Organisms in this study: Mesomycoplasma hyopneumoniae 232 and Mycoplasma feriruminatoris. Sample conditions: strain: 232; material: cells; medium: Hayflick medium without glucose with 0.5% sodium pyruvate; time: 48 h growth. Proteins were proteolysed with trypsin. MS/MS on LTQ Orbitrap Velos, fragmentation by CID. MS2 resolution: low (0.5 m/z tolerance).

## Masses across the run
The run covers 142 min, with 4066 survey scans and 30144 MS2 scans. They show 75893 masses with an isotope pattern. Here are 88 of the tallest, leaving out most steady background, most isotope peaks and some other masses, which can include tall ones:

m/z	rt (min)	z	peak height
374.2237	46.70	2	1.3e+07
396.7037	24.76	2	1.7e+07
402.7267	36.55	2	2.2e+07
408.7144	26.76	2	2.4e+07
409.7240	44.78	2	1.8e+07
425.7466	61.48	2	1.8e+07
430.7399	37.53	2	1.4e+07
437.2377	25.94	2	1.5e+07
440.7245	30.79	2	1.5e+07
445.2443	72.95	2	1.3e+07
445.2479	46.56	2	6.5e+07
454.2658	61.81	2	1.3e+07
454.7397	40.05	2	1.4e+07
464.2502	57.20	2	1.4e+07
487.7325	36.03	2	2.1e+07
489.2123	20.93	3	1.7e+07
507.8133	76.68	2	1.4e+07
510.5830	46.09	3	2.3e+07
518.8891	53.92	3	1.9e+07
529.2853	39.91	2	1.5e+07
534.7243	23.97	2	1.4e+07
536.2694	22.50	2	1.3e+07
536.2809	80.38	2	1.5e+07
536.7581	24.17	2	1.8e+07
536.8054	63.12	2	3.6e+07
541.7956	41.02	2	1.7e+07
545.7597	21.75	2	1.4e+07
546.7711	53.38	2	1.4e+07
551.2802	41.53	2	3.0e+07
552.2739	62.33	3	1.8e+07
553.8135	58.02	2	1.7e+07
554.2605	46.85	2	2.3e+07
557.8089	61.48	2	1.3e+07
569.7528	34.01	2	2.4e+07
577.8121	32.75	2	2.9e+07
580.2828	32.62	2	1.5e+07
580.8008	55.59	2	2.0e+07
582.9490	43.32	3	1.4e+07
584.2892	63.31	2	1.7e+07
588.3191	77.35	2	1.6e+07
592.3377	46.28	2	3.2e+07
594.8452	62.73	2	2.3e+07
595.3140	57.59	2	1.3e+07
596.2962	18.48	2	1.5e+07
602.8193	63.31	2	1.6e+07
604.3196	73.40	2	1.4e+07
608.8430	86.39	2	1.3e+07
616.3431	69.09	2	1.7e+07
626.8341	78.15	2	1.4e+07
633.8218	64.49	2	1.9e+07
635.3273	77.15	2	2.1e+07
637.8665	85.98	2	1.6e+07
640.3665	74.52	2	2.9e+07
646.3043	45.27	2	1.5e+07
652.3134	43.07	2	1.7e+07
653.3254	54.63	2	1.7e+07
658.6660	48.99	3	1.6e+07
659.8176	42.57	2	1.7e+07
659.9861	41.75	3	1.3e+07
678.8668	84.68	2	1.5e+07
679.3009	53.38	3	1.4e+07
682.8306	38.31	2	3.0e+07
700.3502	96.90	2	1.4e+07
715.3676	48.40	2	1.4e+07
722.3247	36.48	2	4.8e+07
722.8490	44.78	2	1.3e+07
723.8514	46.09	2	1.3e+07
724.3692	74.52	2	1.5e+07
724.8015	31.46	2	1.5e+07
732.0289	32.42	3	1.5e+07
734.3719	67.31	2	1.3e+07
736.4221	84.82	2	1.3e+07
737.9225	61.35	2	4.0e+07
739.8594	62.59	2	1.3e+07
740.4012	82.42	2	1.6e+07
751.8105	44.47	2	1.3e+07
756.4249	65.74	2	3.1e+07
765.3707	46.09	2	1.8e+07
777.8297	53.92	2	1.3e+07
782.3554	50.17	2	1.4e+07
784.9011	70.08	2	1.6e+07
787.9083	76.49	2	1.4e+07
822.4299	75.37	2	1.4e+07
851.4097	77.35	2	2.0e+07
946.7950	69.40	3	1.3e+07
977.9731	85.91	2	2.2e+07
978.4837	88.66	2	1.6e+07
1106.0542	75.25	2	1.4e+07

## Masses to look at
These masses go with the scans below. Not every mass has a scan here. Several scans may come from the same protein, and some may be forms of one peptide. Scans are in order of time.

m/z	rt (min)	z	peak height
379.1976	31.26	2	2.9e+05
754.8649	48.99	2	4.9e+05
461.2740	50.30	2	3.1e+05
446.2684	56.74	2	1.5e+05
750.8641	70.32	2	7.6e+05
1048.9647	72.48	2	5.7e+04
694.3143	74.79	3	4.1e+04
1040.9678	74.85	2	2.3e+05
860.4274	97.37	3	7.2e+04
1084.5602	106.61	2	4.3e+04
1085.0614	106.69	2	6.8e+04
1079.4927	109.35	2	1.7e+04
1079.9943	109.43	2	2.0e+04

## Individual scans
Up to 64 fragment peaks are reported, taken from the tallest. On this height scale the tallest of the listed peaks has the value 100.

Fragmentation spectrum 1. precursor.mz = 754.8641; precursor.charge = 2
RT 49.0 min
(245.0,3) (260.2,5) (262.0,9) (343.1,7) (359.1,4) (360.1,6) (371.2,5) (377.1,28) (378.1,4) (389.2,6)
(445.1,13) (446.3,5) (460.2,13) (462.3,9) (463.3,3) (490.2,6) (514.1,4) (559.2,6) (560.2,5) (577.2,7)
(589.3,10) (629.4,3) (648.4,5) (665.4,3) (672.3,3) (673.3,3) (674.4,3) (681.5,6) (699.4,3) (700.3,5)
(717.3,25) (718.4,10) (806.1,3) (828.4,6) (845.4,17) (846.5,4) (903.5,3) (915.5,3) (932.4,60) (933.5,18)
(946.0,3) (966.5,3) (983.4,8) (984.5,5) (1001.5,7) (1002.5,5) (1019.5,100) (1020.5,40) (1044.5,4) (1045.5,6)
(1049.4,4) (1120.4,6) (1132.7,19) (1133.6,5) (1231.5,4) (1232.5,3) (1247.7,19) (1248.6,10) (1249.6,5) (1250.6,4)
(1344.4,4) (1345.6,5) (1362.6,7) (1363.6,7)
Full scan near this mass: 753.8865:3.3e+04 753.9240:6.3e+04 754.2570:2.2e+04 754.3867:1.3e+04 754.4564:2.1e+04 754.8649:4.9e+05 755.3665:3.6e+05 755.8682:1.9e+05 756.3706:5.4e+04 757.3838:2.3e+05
Suggested sequence: FNDLSSQQEAEIK (high)
Fragment ions:
ion	m/z
y9	1019.5
y8	932.4
y9 13C	1020.5
b3	377.1
y6	717.3
y10	1132.7
y11	1247.7
y8 13C	933.5
y7	845.4
y4	460.2
y5	589.3
y11 13C	1248.6
y6 13C	718.4
a4	462.3
b2	262.0
y9-H2O	1001.5
b12	1362.6
b12 13C	1363.6
b5	577.2
b4	490.2
b3-NH3	360.1
b5-H2O	559.2
y3	389.2
y7-NH3	828.4
y12++	681.5
b10	1120.4
y2	260.2
y10 13C	1133.6
b12-NH3	1345.6
y3-H2O	371.2
y6-NH3	700.3
b11-H2O	1231.5
y7 13C	846.5
b3 13C	378.1
b9	1049.4
y6-H2O	699.4
b2-NH3	245.0
y8-NH3	915.5
b8-NH3	903.5

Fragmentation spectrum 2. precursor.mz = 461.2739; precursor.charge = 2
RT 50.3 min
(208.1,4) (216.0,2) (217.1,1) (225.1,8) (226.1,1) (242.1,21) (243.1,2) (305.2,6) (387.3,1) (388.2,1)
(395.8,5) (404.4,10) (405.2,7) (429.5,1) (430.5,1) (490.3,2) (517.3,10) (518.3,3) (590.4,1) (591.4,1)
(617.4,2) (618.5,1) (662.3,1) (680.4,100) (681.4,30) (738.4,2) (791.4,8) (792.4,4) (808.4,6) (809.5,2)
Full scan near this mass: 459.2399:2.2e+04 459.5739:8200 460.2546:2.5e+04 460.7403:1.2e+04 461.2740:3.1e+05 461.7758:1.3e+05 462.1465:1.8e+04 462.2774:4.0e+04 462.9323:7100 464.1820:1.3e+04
Suggested sequence: LQYLVGTK (high)
Fragment ions:
ion	m/z
y6	680.4
y6 13C	681.4
b2	242.1
y5	517.3
y4	404.4
y7-NH3	791.4
b2-NH3	225.1
y3	305.2
y7	808.4
y7-H2O++	395.8
y7-NH3 13C	792.4
b4	518.3
y7 13C	809.5
b5	617.4
b3-NH3	388.2

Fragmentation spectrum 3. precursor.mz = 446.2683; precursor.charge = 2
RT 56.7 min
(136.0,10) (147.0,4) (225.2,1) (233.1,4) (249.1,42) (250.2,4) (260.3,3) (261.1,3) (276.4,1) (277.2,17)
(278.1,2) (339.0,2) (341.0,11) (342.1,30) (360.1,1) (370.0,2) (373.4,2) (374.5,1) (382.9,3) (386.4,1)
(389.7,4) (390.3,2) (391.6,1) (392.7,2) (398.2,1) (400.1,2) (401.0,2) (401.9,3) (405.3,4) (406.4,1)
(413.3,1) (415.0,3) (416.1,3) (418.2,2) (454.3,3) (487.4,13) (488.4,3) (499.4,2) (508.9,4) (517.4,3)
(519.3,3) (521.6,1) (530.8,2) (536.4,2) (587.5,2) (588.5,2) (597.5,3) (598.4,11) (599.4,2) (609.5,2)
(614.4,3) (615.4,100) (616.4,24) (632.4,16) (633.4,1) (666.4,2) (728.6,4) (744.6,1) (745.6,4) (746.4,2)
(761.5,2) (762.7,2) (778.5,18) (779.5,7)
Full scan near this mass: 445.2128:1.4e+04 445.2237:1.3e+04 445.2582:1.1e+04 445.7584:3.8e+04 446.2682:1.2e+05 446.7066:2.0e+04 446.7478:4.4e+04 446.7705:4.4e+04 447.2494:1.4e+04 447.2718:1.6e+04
Suggested sequence: LYQNLLK (high)
Fragment ions:
ion	m/z
y5	615.4
a2	249.1
y5 13C	616.4
y6	778.5
b2	277.2
b5	632.4
y4	487.4
y5-NH3	598.4
imm Y	136.0
y6 13C	779.5
b6	745.6
y1	147.0
b3	405.3
b4	519.3
b5-H2O	614.4
y4 13C	488.4
y2	260.3
b6 13C	746.4
y3	373.4
y5-NH3 13C	599.4
b3 13C	406.4
b5 13C	633.4

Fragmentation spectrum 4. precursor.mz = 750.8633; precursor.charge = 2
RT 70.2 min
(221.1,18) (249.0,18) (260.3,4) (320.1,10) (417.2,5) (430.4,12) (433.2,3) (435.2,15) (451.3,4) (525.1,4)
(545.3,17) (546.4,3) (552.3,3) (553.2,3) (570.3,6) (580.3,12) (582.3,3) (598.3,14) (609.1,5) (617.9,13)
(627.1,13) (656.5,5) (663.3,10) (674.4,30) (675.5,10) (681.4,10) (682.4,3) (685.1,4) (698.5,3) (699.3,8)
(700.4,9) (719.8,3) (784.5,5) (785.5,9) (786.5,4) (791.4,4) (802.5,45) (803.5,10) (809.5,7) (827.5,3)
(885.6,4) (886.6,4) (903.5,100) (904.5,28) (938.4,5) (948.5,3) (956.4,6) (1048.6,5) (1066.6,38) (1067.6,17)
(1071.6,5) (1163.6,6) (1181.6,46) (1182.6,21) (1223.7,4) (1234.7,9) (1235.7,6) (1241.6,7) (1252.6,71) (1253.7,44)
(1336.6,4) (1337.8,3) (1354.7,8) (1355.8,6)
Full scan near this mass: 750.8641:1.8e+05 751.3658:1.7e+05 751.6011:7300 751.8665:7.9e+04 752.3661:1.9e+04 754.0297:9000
Suggested sequence: TFADYTQEDGLIK (high)
Fragment ions:
ion	m/z
y8	903.5
y11	1252.6
y10	1181.6
y7	802.5
y11 13C	1253.7
y9	1066.6
y6	674.4
y8 13C	904.5
y10 13C	1182.6
b2	249.0
a2	221.1
y9 13C	1067.6
y5	545.3
b4	435.2
b5	598.3
y11++	627.1
y11-H2O++	617.9
b5-H2O	580.3
y4	430.4
y7 13C	803.5
b3	320.1
b6-H2O	681.4
y6 13C	675.5
y7-NH3	785.5
y12++	700.4
b12	1354.7
b6	699.3
b11	1241.6
b7-H2O	809.5
a5	570.3
y10-H2O	1163.6
b12 13C	1355.8
b8	956.4
y9-H2O	1048.6
y7-H2O	784.5
b8-H2O	938.4
y6-H2O	656.5
b4-H2O	417.2
y8-H2O	885.6
b12-H2O	1336.6
y2	260.3
y7-NH3 13C	786.5
b6-H2O 13C	682.4
y5 13C	546.4
b7	827.5
b12-H2O 13C	1337.8
y10-H2O++	582.3

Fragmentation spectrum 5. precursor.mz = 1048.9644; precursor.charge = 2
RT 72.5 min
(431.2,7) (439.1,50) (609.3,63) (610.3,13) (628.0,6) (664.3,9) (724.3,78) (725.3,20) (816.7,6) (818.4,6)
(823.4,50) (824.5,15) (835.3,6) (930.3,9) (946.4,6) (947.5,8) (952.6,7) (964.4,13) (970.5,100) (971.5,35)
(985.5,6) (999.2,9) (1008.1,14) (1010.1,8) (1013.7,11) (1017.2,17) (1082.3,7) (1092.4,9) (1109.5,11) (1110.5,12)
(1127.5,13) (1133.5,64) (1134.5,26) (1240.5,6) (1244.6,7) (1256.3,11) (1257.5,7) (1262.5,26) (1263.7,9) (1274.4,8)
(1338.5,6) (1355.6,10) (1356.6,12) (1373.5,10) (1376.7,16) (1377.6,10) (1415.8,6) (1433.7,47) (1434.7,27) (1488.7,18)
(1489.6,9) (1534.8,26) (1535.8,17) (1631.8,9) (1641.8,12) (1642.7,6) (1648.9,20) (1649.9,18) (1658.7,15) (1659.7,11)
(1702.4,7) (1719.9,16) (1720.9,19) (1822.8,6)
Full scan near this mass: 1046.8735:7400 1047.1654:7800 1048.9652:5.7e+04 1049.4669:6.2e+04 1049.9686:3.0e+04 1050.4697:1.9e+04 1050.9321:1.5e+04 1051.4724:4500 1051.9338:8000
Suggested sequence: M[Oxidation]TEANTGNEYFVDGIYTR (high)
Fragment ions:
ion	m/z
y8	970.5
y6	724.3
y9	1133.5
y5	609.3
y7	823.4
y3	439.1
y12	1433.7
y8 13C	971.5
y12 13C	1434.7
y10	1262.5
y13	1534.8
y9 13C	1134.5
y14	1648.9
y6 13C	725.3
y15 13C	1720.9
b13	1488.7
y14 13C	1649.9
y13 13C	1535.8
y15	1719.9
y11	1376.7
y7 13C	824.5
b15	1658.7
y5 13C	610.3
b10	1127.5
b9	964.4
b10-NH3	1110.5
b12-NH3	1356.6
b15-NH3	1641.8
b10-H2O	1109.5
b15 13C	1659.7
y11 13C	1377.6
b12	1373.5
b12-H2O	1355.6
y10 13C	1263.7
y14-NH3	1631.8
b6	664.3
b13 13C	1489.6
b9-NH3	947.5
b11	1274.4
b4-H2O	431.2
y8-H2O	952.6
y10-H2O	1244.6
b8-NH3	818.4
b9-H2O	946.4
y12-H2O	1415.8
b8	835.3
b15-NH3 13C	1642.7

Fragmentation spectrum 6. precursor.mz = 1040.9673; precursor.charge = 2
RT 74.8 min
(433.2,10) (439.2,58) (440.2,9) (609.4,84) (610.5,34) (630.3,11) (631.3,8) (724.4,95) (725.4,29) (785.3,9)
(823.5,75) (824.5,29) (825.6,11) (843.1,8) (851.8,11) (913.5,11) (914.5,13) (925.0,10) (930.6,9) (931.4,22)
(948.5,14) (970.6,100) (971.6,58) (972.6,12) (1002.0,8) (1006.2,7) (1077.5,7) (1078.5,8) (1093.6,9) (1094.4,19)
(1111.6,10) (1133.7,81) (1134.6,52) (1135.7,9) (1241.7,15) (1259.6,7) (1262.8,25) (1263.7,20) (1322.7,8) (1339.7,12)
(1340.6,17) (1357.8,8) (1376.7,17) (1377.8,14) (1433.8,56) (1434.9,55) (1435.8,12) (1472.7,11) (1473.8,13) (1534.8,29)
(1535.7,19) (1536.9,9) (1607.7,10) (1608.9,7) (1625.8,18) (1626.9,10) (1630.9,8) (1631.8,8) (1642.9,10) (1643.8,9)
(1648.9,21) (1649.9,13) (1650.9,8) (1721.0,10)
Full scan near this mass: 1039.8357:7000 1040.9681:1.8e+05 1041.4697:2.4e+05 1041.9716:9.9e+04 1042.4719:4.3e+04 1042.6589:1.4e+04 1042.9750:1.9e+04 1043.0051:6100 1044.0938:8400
Against scan 5, this peptide measures about 15.99 Da lighter. The peaks in common include scan 5's y7, y8, y9, y10, y11, y12, y13 and y14. Moved by the same mass: that scan's b9 to 948.5, b10 to 1111.6, b12 to 1357.8, b13 to 1472.7, b15 to 1642.9.
Suggested sequence: MTEANTGNEYFVDGIYTR (high)
Fragment ions:
ion	m/z
y8	970.6
y6	724.4
y5	609.4
y9	1133.7
y7	823.5
y3	439.2
y8 13C	971.6
y12	1433.8
y12 13C	1434.9
y9 13C	1134.6
y5 13C	610.5
y13	1534.8
y7 13C	824.5
y6 13C	725.4
y10	1262.8
b9-NH3	931.4
y14	1648.9
y10 13C	1263.7
b10-NH3	1094.4
y13 13C	1535.7
b15-NH3	1625.8
y11	1376.7
b12-NH3	1340.6
b9	948.5
y11 13C	1377.8
y14 13C	1649.9
b12-H2O	1339.7
b13	1472.7
b6-H2O	630.3
b10	1111.6
y16++	925.0
b15-NH3 13C	1626.9
b15	1642.9
b4	433.2
y3 13C	440.2
b15 13C	1643.8
b10-H2O	1093.6
b12	1357.8

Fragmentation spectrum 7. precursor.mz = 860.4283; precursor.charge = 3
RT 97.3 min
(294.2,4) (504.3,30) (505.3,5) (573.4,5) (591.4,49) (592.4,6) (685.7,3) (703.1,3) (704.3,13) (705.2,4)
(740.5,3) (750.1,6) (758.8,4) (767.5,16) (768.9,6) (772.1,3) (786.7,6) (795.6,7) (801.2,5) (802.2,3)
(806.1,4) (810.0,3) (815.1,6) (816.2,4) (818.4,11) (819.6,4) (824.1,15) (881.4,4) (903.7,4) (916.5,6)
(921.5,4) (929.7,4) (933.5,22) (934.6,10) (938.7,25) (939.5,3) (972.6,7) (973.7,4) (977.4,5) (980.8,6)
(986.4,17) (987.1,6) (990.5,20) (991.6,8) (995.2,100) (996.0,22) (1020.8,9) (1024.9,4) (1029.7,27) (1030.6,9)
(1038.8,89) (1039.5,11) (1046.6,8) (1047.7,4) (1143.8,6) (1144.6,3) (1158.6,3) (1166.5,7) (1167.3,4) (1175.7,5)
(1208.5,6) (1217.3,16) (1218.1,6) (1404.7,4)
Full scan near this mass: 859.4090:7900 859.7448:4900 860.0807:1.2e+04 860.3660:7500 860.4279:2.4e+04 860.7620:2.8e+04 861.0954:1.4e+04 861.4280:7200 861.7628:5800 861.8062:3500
Suggested sequence: DFVQIHYSPSTEELDNISPLFK (high)
Fragment ions:
ion	m/z
b17++	995.2
b18++	1038.8
y5	591.4
y4	504.3
b16++	938.7
y8	933.5
b8	990.5
b17-H2O++ or b17-NH3++	986.4
b13++	767.5
b21++	1217.3
b14++	824.1
y6	704.3
y7	818.4
y8 13C	934.6
b8 13C	991.6
y9	1046.6
y14++	795.6
y8-NH3	916.5
y5 13C	592.4
y4 13C	505.3
y10	1175.7
y5-H2O	573.4
b15++	881.4
y9 13C	1047.7
y7 13C	819.6
b12	1404.7
y6 13C	705.2
y2	294.2
y10-NH3	1158.6
b6	740.5

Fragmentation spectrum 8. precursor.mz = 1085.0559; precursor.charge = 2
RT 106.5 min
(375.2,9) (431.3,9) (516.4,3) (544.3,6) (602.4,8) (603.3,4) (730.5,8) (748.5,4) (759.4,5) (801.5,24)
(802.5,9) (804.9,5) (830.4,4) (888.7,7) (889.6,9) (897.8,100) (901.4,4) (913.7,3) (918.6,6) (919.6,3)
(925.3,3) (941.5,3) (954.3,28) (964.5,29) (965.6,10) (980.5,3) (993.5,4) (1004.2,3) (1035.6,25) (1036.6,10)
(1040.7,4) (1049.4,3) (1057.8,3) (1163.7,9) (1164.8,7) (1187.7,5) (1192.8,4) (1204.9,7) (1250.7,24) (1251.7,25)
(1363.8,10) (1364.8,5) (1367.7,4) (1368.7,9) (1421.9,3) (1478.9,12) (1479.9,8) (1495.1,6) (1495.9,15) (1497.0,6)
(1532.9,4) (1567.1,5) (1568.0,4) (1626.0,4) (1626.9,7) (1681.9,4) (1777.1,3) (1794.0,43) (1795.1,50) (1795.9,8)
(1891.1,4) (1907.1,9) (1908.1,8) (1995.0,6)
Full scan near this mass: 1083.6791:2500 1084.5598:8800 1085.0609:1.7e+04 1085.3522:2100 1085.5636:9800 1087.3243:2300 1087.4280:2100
Suggested sequence: N[Deamidated]FIPAFDISQAYAQNLISR (fairly high)
Fragment ions:
ion	m/z
y16++	897.8
y16 13C	1795.1
y16	1794.0
y8	964.5
y17++	954.3
y9	1035.6
y7	801.5
y11	1250.7
y13	1478.9
y9 13C	1036.6
y8 13C	965.6
y12	1363.8
y17	1907.1
y3	375.2
y7 13C	802.5
b12	1368.7
y10	1163.7
y6	730.5
y5	602.4
y13 13C	1479.9
y10 13C	1164.8
b5	544.3
b18	1995.0
b11-H2O	1187.7
y12 13C	1364.8
b8-H2O	901.4
y14	1626.0
y5 13C	603.3
b17-NH3	1891.1
b15	1681.9
b13-H2O	1421.9
a5	516.4

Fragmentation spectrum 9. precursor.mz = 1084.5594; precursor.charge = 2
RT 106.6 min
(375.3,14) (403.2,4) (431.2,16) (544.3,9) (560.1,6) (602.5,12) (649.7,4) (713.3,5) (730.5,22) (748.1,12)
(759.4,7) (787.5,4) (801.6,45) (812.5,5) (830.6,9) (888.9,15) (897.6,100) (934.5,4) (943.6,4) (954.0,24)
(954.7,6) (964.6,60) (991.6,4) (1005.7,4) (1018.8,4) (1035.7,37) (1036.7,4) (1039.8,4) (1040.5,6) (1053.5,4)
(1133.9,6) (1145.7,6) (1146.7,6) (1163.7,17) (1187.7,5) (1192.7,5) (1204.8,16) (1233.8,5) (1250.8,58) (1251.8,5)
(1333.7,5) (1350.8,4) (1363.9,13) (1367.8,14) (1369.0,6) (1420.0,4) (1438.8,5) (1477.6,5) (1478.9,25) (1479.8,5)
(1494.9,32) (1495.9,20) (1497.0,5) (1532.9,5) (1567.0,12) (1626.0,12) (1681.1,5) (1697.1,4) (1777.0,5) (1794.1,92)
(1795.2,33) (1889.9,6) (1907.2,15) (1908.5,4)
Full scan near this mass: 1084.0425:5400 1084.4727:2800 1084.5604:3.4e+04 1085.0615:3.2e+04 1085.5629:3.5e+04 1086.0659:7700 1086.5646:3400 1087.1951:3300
Relative to scan 8, the neutral mass is about 0.99 Da lighter. The peaks in common include scan 8's y11, y12, y13, y14, y16, y16++, y17 and y17++.
Suggested sequence: NFIPAFDISQAYAQNLISR (high)
Fragment ions:
ion	m/z
y16++	897.6
y16	1794.1
y8	964.6
y11	1250.8
y7	801.6
y9	1035.7
y16 13C	1795.2
y13	1478.9
y17++	954.0
y6	730.5
y10	1163.7
b11	1204.8
y17	1907.2
y16-H2O++	888.9
b12	1367.8
b3 or y3	375.3
y12	1363.9
y14	1626.0
y5	602.5
b14	1567.0
y10-H2O	1145.7
y11 13C	1251.8
y13 13C	1479.8
b11-NH3	1187.7
y11-NH3	1233.8
b13	1438.8
b15	1681.1
y15	1697.1
b12-NH3	1350.8
y9 13C	1036.7
b9	1005.7
b7-H2O	787.5

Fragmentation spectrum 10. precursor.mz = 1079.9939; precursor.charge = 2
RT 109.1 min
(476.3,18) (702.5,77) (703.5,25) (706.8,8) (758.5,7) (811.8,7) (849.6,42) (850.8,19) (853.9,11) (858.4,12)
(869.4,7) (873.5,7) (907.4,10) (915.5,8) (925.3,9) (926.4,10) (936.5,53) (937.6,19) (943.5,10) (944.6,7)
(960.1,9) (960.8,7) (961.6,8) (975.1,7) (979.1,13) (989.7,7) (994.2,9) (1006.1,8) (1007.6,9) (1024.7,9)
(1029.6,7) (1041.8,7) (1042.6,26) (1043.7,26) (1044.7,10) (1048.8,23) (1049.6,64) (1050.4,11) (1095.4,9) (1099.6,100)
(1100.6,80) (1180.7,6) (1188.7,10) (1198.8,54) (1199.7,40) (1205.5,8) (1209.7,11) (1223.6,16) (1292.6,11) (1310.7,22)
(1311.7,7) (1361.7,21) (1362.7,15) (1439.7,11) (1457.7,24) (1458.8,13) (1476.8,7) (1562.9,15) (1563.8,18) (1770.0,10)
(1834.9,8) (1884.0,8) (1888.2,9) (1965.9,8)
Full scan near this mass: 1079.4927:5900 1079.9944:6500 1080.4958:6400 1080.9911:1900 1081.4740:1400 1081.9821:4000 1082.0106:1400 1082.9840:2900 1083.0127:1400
Suggested sequence: ADDFFSN[Deamidated]YVYSFPESLTR (fairly high)
Fragment ions:
ion	m/z
y9	1099.6
y9 13C	1100.6
y6	702.5
y10	1198.8
y8	936.5
y7	849.6
y10 13C	1199.7
y6 13C	703.5
b12	1457.7
b11	1310.7
y11	1361.7
y8 13C	937.6
y7 13C	850.8
y13	1563.8
y4	476.3
b10	1223.6
y11 13C	1362.7
b12-H2O	1439.7
b11-H2O	1292.6
b8-H2O	943.5
b10-H2O	1205.5
b8	961.6
b16	1884.0
b11 13C	1311.7
y12	1476.8
y10-H2O	1180.7

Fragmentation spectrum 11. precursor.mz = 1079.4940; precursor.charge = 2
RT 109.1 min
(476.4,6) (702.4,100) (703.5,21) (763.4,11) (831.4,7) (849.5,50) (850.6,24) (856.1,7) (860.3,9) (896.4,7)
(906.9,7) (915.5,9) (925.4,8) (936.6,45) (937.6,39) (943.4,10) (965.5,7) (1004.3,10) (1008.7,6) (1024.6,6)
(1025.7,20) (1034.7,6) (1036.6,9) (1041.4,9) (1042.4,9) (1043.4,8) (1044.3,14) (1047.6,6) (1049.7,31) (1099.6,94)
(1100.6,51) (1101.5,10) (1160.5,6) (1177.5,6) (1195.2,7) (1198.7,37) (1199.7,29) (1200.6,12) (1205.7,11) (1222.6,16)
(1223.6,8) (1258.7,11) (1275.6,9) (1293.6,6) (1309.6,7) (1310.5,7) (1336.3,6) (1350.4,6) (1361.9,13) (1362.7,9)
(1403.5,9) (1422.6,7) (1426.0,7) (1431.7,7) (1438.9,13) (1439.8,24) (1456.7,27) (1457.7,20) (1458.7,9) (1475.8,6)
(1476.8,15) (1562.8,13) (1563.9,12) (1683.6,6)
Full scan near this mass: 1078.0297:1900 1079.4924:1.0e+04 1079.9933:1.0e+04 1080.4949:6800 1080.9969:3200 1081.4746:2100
Relative to scan 10, the neutral mass is about 1.00 Da lighter. The peaks in common include that scan's y4, y6, y7, y8, y9, y10 and y11.
Suggested sequence: ADDFFSNYVYSFPESLTR (high)
Fragment ions:
ion	m/z
y6	702.4
y9	1099.6
y9 13C	1100.6
y7	849.5
y8	936.6
y10	1198.7
y10 13C	1199.7
b12	1456.7
y7 13C	850.6
y6 13C	703.5
b12 13C	1457.7
b10	1222.6
y17++	1044.3
y13	1562.8
y11	1361.9
y13 13C	1563.9
b10-NH3	1205.7
b8-NH3	943.4
b9-NH3	1042.4
y11 13C	1362.7
b9-H2O	1041.4
b10 13C	1223.6
b11	1309.6
b11 13C	1310.5
y4	476.4
y12	1475.8

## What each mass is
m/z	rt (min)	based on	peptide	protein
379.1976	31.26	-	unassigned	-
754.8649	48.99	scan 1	FNDLSSQQEAEIK	mhp165
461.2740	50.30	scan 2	LQYLVGTK	mhp165
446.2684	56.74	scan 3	LYQNLLK	mhp165
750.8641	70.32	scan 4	TFADYTQEDGLIK	mhp165
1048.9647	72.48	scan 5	M[Oxidation]TEANTGNEYFVDGIYTR	mhp165
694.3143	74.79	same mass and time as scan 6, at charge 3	MTEANTGNEYFVDGIYTR	mhp165
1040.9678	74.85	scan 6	MTEANTGNEYFVDGIYTR	mhp165
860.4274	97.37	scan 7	DFVQIHYSPSTEELDNISPLFK	mhp165
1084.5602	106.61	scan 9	NFIPAFDISQAYAQNLISR	mhp165
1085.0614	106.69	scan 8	N[Deamidated]FIPAFDISQAYAQNLISR	mhp165
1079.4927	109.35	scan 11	ADDFFSNYVYSFPESLTR	mhp165
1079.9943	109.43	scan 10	ADDFFSN[Deamidated]YVYSFPESLTR	mhp165

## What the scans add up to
- Scans 1, 2, 3, 4, 5, 6, 7, 8, 9, 10 and 11: 8 peptides of PDxFFG protein (mhp165, Q601N7, Mesomycoplasma hyopneumoniae). These scans cover residues 1560-1580, 1606-1645, 1647-1664, 1669-1687, 1708-1714 and 1728-1740 of its 2047 residues.